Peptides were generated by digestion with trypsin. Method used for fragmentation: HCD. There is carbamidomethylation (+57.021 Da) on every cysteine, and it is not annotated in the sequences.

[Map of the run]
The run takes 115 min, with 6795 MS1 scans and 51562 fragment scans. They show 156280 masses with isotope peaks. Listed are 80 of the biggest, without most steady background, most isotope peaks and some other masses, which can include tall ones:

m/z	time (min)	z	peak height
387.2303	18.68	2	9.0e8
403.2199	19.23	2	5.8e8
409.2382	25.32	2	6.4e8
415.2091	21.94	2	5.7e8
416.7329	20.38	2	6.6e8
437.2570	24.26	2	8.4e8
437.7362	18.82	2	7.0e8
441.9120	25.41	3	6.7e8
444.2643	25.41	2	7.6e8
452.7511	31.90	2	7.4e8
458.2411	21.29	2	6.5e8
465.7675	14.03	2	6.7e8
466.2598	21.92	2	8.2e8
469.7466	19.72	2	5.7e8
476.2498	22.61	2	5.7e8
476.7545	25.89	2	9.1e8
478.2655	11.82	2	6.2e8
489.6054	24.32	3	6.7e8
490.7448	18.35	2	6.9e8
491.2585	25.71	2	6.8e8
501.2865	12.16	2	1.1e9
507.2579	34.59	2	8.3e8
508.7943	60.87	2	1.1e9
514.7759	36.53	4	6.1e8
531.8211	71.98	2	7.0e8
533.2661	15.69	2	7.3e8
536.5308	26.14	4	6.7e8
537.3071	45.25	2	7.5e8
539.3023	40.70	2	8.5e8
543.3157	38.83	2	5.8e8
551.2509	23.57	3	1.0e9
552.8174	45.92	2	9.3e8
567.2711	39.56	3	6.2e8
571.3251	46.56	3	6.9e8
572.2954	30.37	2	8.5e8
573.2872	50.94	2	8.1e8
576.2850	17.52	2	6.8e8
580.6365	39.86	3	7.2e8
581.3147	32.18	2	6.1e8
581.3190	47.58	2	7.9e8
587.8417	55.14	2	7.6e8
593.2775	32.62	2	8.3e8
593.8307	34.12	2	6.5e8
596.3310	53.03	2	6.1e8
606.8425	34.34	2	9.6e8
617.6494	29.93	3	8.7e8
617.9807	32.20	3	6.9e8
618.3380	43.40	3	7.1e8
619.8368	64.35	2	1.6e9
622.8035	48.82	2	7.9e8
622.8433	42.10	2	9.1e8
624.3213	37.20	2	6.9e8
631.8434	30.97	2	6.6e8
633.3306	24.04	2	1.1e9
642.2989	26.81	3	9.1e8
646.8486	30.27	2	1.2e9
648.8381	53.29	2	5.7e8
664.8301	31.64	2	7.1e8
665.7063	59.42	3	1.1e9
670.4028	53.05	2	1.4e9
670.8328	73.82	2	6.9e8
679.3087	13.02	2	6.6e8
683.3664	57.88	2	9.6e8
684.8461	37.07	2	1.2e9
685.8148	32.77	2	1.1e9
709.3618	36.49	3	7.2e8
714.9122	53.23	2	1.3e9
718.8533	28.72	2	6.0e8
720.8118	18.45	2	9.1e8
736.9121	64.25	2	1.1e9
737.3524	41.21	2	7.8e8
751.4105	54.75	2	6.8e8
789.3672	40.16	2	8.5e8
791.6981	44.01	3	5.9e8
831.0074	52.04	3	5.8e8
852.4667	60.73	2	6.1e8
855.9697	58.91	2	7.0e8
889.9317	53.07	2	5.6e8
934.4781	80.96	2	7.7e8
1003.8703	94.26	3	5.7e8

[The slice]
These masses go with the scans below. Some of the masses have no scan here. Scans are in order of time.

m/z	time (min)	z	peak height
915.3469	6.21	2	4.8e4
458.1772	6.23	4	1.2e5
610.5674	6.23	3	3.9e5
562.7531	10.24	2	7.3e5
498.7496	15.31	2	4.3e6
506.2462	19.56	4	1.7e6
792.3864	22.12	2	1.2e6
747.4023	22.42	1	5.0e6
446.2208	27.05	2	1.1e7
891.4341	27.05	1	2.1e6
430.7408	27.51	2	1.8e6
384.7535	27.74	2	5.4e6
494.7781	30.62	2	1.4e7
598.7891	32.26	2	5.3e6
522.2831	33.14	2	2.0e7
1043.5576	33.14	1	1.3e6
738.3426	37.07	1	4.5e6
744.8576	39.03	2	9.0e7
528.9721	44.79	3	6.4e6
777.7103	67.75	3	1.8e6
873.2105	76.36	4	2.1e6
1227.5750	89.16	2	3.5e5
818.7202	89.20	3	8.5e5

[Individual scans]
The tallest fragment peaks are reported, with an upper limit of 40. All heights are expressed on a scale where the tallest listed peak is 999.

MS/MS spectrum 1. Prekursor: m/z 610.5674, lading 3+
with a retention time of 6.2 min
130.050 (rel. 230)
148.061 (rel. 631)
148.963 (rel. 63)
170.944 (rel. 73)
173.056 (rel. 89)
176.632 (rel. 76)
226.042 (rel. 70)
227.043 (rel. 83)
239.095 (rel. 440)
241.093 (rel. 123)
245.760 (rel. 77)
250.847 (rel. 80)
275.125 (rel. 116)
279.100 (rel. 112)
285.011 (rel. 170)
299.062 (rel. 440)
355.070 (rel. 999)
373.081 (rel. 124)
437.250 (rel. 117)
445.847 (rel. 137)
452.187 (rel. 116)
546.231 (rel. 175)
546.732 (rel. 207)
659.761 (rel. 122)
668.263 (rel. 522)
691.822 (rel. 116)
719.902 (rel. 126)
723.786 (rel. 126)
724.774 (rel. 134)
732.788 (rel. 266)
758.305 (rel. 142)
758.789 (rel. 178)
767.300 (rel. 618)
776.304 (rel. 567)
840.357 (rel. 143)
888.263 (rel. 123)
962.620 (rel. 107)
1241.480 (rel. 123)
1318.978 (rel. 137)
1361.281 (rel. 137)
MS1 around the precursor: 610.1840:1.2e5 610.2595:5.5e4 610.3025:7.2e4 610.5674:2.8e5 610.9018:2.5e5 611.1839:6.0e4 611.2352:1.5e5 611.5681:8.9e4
Best match: GDQHQHHHNEDESME (prob. 0.99)
Labelled peaks: 130.050: y1-H2O, 148.061: y1, 173.056: b2, 275.125: int. HH, 279.100: y2, 546.231: b9(2+), 546.732: b9(2+) 13C, 668.263: b11(2+), 723.786: b12-H2O(2+), 732.788: b12(2+), 767.300: b13-H2O(2+), 776.304: b13(2+), 840.357: b7

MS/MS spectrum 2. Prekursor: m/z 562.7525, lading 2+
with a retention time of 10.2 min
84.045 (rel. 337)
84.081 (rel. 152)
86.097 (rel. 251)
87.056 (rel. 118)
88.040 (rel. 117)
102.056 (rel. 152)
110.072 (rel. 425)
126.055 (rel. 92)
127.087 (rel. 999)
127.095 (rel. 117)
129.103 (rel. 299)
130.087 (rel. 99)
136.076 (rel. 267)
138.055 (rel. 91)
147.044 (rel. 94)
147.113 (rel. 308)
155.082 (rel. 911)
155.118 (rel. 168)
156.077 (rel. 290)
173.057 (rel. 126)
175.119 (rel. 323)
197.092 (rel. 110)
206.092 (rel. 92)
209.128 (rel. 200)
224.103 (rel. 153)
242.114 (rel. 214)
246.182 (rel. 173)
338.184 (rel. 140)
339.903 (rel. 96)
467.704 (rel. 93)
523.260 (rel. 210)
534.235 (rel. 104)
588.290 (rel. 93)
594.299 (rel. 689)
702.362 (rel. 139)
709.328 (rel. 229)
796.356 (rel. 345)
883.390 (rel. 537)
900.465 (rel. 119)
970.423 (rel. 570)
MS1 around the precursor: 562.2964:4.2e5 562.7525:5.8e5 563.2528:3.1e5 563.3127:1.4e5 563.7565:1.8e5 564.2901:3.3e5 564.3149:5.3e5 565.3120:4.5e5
Best match: GPSSSDAGQYR (prob. 0.99)
Labelled peaks: 84.045: immonium Q-NH3, 88.040: immonium D, 127.087: a2, 136.076: immonium Y, 155.082: b2, 175.119: y1, 224.103: b3-H2O, 242.114: b3, 338.184: y2, 523.260: y4, 594.299: y5, 709.328: y6, 796.356: y7, 883.390: y8, 970.423: y9

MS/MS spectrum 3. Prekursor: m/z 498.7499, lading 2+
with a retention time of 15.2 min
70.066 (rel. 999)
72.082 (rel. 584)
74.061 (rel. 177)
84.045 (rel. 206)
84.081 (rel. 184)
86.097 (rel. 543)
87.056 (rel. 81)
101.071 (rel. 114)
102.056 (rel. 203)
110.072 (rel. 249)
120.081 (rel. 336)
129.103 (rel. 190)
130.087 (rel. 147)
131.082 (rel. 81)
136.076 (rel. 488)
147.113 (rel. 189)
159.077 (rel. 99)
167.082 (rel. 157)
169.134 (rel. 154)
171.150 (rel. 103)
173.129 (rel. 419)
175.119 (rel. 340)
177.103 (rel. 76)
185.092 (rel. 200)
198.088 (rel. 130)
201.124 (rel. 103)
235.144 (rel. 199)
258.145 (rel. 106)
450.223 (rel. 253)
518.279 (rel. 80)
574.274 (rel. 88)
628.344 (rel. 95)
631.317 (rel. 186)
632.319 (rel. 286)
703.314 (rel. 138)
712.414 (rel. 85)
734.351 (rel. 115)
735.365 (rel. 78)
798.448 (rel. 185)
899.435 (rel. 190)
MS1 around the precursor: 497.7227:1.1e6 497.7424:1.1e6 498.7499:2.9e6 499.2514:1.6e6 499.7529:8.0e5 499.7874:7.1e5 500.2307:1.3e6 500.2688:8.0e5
Best match: PPVEHFDR (prob. 0.95)
Labelled peaks: 70.066: immonium P, 72.082: immonium V, 84.045: immonium E-H2O, 102.056: immonium E, 110.072: immonium H, 120.081: immonium F, 175.119: y1, 177.103: b2-H2O, 450.223: y7(2+), 574.274: y4, 703.314: y5, 899.435: y7

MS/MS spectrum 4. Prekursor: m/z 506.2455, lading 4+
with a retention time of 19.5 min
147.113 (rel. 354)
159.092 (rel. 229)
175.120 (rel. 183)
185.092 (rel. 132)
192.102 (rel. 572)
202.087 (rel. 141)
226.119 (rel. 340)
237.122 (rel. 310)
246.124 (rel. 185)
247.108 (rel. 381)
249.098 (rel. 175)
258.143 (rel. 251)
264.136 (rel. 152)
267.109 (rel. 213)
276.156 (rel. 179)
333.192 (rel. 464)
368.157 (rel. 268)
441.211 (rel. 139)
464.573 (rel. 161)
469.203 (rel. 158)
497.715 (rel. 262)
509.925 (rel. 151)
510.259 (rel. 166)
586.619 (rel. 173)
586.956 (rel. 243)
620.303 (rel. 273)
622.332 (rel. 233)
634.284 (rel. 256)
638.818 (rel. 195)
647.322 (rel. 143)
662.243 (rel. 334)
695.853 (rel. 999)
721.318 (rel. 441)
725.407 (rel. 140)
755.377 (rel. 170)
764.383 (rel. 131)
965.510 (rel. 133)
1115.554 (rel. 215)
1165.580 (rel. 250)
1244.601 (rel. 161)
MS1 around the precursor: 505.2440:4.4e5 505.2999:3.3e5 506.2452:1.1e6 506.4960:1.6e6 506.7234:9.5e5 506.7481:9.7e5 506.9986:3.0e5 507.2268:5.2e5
Best match: YTTEHPQAEQIRYEEK (prob. 0.99)
Labelled peaks: 147.113: y1, 226.119: int. PQ, 237.122: a2, 247.108: b2-H2O, 249.098: int. EH-H2O, 258.143: y2-H2O, 267.109: int. EH, 276.156: y2, 368.157: int. TEH, 469.203: int. TTEH, 509.925: y12(3+), 510.259: y12(3+) 13C, 586.619: y14(3+), 586.956: y14(3+) 13C, 620.303: y15(3+), 638.818: y10-NH3(2+), 647.322: y10(2+), 695.853: y11(2+), 755.377: y12-H2O(2+), 764.383: y12(2+), 965.510: y7, 1165.580: y9

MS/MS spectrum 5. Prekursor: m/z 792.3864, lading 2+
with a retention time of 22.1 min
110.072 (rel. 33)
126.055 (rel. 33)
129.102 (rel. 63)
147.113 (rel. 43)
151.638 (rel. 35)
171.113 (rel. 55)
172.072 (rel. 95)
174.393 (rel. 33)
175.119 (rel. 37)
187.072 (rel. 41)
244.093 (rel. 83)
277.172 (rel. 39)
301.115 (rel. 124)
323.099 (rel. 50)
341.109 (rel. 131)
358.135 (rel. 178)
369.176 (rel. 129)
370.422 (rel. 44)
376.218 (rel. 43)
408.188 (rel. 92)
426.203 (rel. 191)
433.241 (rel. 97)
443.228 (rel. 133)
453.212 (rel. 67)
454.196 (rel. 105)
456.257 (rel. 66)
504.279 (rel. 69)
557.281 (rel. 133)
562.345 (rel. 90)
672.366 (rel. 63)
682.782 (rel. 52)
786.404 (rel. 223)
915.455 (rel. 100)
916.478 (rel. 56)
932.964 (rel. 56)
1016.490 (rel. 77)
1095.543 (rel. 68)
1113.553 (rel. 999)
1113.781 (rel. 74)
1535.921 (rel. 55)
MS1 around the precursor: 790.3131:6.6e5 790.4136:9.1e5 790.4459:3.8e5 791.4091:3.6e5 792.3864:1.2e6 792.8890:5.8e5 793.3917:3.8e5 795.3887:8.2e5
Best match: NGEGLPTEGGPAAGASAK (prob. 0.99)
Labelled peaks: 129.102: y1-H2O, 147.113: y1, 171.113: int. GL, 172.072: b2, 187.072: int. GE, 244.093: int. GEG, 301.115: b3, 341.109: b4-NH3, 358.135: b4, 376.218: y4, 433.241: y5, 453.212: b5-H2O, 454.196: b5-NH3, 504.279: y6, 557.281: y13(2+), 672.366: y8, 786.404: y10, 915.455: y11, 1016.490: y12, 1095.543: y13-H2O, 1113.553: y13

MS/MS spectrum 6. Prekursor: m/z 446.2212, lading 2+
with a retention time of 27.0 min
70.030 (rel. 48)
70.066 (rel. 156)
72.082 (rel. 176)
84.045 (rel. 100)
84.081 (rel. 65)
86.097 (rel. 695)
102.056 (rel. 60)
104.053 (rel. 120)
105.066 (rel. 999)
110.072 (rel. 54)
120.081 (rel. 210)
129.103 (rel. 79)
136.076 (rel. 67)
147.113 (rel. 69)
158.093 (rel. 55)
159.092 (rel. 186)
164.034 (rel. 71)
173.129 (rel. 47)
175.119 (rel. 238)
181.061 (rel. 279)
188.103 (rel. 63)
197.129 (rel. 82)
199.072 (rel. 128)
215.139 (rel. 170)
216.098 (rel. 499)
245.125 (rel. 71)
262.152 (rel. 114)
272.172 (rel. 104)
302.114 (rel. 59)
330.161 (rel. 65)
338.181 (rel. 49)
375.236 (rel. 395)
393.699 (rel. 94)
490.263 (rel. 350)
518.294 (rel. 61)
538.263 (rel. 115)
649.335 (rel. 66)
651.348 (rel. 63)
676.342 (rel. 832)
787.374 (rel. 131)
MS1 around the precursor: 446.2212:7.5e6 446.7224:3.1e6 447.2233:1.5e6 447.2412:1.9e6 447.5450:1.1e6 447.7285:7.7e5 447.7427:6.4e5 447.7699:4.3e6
Best match: SQWDLSR (prob. 0.99)
Labelled peaks: 84.045: immonium Q-NH3, 86.097: immonium L/I, 158.093: y1-NH3, 159.092: immonium W, 175.119: y1, 188.103: a2, 199.072: b2-NH3, 216.098: b2, 245.125: y2-NH3, 262.152: y2, 302.114: int. WD, 330.161: y5-NH3(2+), 375.236: y3, 393.699: y6-H2O(2+), 490.263: y4, 676.342: y5, 787.374: y6-NH3

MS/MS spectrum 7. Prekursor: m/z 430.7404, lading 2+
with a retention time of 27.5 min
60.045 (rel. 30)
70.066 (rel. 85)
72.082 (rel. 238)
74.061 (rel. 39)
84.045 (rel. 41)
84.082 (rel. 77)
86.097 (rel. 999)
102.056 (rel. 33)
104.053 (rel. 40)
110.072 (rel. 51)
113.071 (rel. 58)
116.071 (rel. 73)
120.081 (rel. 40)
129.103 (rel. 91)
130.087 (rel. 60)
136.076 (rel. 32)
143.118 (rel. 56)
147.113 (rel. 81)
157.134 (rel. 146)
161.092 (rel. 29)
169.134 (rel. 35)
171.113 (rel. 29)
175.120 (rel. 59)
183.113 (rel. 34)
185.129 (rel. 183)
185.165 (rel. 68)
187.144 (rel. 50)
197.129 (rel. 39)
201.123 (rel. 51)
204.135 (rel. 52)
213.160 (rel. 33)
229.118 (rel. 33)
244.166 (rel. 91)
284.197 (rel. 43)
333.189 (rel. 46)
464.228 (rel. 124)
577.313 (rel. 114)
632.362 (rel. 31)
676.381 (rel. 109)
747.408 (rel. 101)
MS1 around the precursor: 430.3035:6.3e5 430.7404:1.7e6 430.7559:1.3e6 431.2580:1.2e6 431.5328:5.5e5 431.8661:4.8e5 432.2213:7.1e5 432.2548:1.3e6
Best match: LDDLSIGK (prob. 0.90)
Labelled peaks: 60.045: immonium S, 84.082: immonium K-NH3, 86.097: immonium L/I, 129.103: y1-H2O, 130.087: y1-NH3, 147.113: y1, 201.123: a2, 204.135: y2, 229.118: b2, 632.362: y6

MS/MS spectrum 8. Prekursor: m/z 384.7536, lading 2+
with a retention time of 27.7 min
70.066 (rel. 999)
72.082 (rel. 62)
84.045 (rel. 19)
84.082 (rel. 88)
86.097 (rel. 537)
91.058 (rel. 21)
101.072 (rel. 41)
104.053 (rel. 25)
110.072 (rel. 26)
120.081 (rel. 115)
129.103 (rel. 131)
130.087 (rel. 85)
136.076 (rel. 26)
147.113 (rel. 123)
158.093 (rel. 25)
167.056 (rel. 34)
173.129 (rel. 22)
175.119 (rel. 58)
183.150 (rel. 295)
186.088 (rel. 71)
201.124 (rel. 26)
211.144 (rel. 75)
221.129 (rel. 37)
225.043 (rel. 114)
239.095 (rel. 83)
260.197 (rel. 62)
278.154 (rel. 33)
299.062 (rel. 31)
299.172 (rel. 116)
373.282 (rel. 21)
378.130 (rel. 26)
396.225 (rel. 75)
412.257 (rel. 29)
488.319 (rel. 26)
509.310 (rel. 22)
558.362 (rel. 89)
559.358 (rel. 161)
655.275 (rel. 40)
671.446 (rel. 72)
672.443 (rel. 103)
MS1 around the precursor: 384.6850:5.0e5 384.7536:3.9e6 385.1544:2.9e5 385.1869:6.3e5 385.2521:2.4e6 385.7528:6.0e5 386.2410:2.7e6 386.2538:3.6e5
Best match: PLGQILK (prob. 0.90)
Labelled peaks: 70.066: immonium P, 84.045: immonium Q-NH3, 84.082: immonium K-NH3, 86.097: immonium L/I, 101.072: immonium Q, 129.103: y1-H2O, 130.087: y1-NH3, 147.113: y1, 158.093: int. GQ-CO, 183.150: a2, 186.088: int. GQ, 211.144: b2, 260.197: y2, 299.172: int. LGQ, 373.282: y3, 396.225: b4, 412.257: int. LGQI, 509.310: b5, 558.362: y5, 671.446: y6

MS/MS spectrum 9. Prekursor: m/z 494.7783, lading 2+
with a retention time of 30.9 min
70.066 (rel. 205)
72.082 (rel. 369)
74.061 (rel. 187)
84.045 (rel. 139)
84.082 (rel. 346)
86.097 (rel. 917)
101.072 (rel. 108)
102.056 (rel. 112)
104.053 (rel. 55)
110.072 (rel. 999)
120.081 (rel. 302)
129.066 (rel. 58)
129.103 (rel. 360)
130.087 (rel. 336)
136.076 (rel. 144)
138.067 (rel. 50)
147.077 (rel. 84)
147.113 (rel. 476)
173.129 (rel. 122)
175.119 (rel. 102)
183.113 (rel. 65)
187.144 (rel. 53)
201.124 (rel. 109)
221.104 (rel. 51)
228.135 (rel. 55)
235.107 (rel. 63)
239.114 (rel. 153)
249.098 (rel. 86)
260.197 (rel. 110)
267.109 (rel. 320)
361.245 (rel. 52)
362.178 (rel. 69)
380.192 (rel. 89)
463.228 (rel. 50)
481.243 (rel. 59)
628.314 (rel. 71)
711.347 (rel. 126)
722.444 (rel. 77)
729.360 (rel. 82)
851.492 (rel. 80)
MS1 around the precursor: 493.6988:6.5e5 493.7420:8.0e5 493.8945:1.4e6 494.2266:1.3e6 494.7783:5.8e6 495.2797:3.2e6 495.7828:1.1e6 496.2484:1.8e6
Best match: HEITFTLK (prob. 0.99)
Labelled peaks: 74.061: immonium T, 84.045: immonium E-H2O, 84.082: immonium K-NH3, 86.097: immonium L/I, 102.056: immonium E, 110.072: immonium H, 120.081: immonium F, 129.103: y1-H2O, 130.087: y1-NH3, 147.113: y1, 239.114: a2, 249.098: b2-H2O, 260.197: y2, 267.109: b2, 361.245: y3, 362.178: b3-H2O, 380.192: b3, 463.228: b4-H2O, 481.243: b4, 628.314: b5, 711.347: b6-H2O, 722.444: y6, 729.360: b6, 851.492: y7

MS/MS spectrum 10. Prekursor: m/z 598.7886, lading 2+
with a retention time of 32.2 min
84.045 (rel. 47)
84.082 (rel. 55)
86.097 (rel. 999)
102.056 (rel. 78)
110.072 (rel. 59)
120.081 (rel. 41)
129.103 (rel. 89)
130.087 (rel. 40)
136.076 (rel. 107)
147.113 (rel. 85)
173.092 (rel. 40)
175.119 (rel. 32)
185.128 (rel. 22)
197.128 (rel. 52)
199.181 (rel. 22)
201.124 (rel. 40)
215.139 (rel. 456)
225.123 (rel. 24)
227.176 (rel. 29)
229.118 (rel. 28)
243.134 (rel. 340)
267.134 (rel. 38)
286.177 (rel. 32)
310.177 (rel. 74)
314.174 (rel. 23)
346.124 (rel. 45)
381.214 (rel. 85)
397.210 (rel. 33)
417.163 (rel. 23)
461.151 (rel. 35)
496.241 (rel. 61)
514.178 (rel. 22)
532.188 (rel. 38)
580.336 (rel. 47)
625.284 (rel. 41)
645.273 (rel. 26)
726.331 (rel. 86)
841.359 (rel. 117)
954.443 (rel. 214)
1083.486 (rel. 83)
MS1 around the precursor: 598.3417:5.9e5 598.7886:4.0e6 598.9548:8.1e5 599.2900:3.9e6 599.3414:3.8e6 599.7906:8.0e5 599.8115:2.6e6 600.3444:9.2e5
Best match: IELDTEDAYK (prob. 0.99)
Labelled peaks: 84.045: immonium E-H2O, 84.082: immonium K-NH3, 86.097: immonium L/I, 102.056: immonium E, 129.103: y1-H2O, 130.087: y1-NH3, 136.076: immonium Y, 147.113: y1, 201.124: int. LD-CO, 215.139: a2, 225.123: b2-H2O, 229.118: int. LD, 243.134: b2, 310.177: y2, 346.124: int. DTE, 381.214: y3, 417.163: int. TEDA, 461.151: int. DTED, 496.241: y4, 625.284: y5, 726.331: y6, 841.359: y7, 954.443: y8, 1083.486: y9

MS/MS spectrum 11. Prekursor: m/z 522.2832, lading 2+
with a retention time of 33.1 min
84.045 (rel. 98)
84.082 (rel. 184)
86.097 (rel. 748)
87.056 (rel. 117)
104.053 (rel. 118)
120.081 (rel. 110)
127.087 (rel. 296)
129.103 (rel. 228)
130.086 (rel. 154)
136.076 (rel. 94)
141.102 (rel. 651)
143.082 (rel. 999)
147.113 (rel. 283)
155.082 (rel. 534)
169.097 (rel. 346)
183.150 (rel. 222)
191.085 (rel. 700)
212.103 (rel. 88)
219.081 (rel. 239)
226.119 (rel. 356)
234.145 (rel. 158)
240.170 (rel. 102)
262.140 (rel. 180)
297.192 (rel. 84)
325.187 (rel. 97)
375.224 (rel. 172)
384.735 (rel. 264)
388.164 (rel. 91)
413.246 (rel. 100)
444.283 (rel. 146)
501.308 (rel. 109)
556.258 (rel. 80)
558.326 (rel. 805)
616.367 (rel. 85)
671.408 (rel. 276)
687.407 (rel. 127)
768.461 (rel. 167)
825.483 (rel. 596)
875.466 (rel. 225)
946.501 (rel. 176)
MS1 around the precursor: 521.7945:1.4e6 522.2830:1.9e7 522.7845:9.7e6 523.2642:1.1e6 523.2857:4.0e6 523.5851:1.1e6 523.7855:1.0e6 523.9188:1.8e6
Best match: PAGMAGAILDK (prob. 0.99)
Labelled peaks: 84.082: immonium K-NH3, 86.097: immonium L/I, 104.053: immonium M, 129.103: y1-H2O, 130.086: y1-NH3, 141.102: a2, 147.113: y1, 169.097: b2, 226.119: b3, 262.140: y2, 375.224: y3, 556.258: b7, 616.367: y6, 687.407: y7, 875.466: y9, 946.501: y10

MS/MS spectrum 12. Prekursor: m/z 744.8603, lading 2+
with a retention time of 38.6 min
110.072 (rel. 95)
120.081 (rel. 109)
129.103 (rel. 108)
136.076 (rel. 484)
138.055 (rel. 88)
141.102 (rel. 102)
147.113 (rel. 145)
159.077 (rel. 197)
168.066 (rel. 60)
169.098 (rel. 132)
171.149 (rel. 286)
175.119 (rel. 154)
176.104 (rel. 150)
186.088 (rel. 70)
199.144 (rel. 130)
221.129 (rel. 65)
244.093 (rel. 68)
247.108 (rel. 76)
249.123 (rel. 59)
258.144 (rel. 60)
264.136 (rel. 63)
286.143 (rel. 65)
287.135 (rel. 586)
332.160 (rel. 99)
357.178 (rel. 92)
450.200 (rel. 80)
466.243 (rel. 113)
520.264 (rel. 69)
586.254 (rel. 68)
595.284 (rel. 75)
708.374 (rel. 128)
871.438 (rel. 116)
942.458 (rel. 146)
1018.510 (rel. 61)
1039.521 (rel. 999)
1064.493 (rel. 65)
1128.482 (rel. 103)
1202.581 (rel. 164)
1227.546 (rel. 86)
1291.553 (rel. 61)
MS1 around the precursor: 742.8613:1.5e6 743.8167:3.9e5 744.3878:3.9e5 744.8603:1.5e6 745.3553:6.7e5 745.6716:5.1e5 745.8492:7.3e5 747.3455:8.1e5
Best match: TGQYPAYLEYQR (prob. 0.99)
Labelled peaks: 136.076: immonium Y, 141.102: int. PA-CO, 159.077: b2, 169.098: int. PA, 175.119: y1, 186.088: int. GQ, 287.135: b3, 332.160: int. YPA, 450.200: b4, 466.243: y3, 520.264: y8(2+), 595.284: y4, 708.374: y5, 871.438: y6, 942.458: y7, 1039.521: y8, 1202.581: y9

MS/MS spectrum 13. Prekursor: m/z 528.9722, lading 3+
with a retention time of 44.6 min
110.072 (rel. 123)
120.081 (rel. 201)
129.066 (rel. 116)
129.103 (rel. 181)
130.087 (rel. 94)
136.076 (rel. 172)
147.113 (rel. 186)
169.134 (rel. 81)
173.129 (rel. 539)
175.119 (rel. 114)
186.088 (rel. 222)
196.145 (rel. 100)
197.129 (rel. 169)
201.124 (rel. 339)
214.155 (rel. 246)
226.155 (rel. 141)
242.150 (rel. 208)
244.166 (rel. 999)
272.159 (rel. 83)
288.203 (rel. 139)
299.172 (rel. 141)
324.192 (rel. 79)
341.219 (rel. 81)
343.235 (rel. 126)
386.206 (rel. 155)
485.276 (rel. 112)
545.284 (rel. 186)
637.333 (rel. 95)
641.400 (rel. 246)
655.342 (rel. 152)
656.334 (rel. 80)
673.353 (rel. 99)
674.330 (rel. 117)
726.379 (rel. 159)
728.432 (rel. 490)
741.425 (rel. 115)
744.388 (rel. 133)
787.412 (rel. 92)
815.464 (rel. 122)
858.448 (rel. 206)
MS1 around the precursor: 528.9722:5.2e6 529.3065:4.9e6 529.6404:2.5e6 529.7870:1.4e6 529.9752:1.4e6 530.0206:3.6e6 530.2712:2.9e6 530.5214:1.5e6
Best match: QIVSSTGALSLGQVPK (prob. 0.99)
Labelled peaks: 129.066: int. GA, 129.103: y1-H2O, 130.087: y1-NH3, 147.113: y1, 169.134: int. VP-CO, 173.129: int. LS-CO, 186.088: int. GQ, 197.129: int. VP, 201.124: int. LS, 214.155: a2, 226.155: y2-H2O, 242.150: b2, 244.166: y2, 272.159: int. ALS, 299.172: int. LGQ, 324.192: b3-NH3, 341.219: b3, 343.235: y3, 386.206: int. SLGQ, 641.400: y6, 655.342: b7-H2O, 673.353: b7, 726.379: b8-H2O, 728.432: y7, 744.388: b8

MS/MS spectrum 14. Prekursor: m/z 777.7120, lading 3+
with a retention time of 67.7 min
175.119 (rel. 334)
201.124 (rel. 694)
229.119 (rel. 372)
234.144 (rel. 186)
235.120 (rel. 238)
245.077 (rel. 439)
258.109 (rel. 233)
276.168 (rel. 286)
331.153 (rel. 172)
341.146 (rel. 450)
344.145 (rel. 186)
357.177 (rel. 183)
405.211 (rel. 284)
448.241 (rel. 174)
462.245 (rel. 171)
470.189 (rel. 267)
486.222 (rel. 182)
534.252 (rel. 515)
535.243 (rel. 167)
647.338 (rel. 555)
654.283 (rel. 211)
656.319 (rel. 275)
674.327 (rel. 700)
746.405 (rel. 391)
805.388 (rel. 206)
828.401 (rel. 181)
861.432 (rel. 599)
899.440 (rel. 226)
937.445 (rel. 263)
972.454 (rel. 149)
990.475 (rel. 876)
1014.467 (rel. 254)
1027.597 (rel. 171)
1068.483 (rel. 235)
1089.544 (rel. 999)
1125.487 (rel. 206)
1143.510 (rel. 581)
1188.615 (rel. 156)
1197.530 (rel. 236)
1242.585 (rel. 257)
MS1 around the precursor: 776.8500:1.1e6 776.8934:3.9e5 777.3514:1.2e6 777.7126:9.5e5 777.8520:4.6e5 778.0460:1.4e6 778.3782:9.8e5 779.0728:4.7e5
Best match: HPNLPDPGADEVVEDVIEETR (prob. 0.99)
Labelled peaks: 175.119: y1, 201.124: int. EV-CO, 229.119: int. EV, 235.120: b2, 245.077: int. DE, 276.168: y2, 331.153: b3-H2O, 341.146: int. DPGA, 344.145: int. DEV, 405.211: y3, 462.245: b4, 470.189: int. PGADE, 534.252: y4, 647.338: y5, 656.319: b6-H2O, 674.327: b6, 746.405: y6, 828.401: b8, 861.432: y7, 899.440: b9, 990.475: y8, 1014.467: b10, 1089.544: y9, 1143.510: b11, 1188.615: y10, 1242.585: b12

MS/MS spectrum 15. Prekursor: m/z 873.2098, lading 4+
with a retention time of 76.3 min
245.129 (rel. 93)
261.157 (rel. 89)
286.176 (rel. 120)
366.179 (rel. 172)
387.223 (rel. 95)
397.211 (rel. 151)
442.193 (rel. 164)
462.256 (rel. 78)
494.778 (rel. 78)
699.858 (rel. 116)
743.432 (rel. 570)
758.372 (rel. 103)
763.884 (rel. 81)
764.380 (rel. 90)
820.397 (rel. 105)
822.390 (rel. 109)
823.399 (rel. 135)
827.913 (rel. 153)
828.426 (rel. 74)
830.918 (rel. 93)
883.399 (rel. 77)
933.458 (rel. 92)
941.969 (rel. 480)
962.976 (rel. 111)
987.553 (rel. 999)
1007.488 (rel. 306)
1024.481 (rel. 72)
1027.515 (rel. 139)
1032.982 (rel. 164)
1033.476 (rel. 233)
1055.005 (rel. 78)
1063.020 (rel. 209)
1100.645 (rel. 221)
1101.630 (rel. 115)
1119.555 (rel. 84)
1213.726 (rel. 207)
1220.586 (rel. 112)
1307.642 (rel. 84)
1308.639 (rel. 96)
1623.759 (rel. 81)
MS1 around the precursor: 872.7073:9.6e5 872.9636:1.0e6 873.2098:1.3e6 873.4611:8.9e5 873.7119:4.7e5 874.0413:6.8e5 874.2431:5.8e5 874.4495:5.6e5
Best match: SVVTSQENDDAVQHLPTENPIILPFPAIDLSK as its M+2 isotope (prob. 0.85)
Labelled peaks: 286.176: b3, 387.223: b4, 397.211: int. PAID, 442.193: int. PTEN, 462.256: y4, 743.432: y7, 987.553: y9, 1024.481: b19-NH3(2+), 1032.982: b19(2+), 1033.476: b19(2+) 13C, 1100.645: y10, 1213.726: y11, 1623.759: b15

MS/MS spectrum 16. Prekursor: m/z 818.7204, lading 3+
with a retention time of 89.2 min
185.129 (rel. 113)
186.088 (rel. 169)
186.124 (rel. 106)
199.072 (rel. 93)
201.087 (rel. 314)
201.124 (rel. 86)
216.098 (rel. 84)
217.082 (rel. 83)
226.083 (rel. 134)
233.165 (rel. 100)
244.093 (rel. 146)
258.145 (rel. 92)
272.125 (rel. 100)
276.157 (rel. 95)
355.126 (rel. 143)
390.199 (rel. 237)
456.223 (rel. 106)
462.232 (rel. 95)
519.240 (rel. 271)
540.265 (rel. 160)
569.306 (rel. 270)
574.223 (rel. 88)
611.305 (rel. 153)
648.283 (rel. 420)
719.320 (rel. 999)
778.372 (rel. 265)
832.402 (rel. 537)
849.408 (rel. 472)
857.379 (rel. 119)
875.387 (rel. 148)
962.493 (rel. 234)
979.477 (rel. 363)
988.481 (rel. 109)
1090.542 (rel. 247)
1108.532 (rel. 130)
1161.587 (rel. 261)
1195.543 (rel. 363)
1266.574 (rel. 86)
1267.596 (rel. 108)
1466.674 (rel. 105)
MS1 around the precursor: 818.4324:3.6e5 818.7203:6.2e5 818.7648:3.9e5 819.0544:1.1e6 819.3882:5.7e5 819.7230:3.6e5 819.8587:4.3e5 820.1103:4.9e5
Best match: ANWDSTSLLAEASEFIAEENEK (prob. 0.99)
Labelled peaks: 185.129: int. LA, 186.088: b2, 199.072: int. SE-H2O, 201.087: int. AE, 201.124: int. SL, 216.098: int. EN-CO, 217.082: int. SE, 226.083: int. EN-H2O, 244.093: int. EN, 258.145: y2-H2O, 272.125: int. AEA, 276.157: y2, 390.199: y3, 519.240: y4, 574.223: b5, 648.283: y5, 719.320: y6, 832.402: y7, 857.379: b8-H2O, 875.387: b8, 979.477: y8, 988.481: b9, 1108.532: y9, 1195.543: y10, 1266.574: y11, 1466.674: y13

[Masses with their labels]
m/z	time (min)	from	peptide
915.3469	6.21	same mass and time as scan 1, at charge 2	GDQHQHHHNEDESME
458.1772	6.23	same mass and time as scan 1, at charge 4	GDQHQHHHNEDESME
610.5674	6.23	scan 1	GDQHQHHHNEDESME
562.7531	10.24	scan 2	GPSSSDAGQYR
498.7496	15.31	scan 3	PPVEHFDR
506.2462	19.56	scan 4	YTTEHPQAEQIRYEEK
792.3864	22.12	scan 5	NGEGLPTEGGPAAGASAK
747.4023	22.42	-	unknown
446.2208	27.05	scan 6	SQWDLSR
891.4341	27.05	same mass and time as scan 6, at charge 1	SQWDLSR
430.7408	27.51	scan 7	LDDLSIGK
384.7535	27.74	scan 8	PLGQILK
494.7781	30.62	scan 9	HEITFTLK
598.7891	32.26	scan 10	IELDTEDAYK
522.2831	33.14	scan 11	PAGMAGAILDK
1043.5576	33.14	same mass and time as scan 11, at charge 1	PAGMAGAILDK
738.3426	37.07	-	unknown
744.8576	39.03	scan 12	TGQYPAYLEYQR
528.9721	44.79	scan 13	QIVSSTGALSLGQVPK
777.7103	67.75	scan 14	HPNLPDPGADEVVEDVIEETR
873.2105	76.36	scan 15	SVVTSQENDDAVQHLPTENPIILPFPAIDLSK as its M+2 isotope
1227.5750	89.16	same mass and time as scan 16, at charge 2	ANWDSTSLLAEASEFIAEENEK
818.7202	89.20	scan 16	ANWDSTSLLAEASEFIAEENEK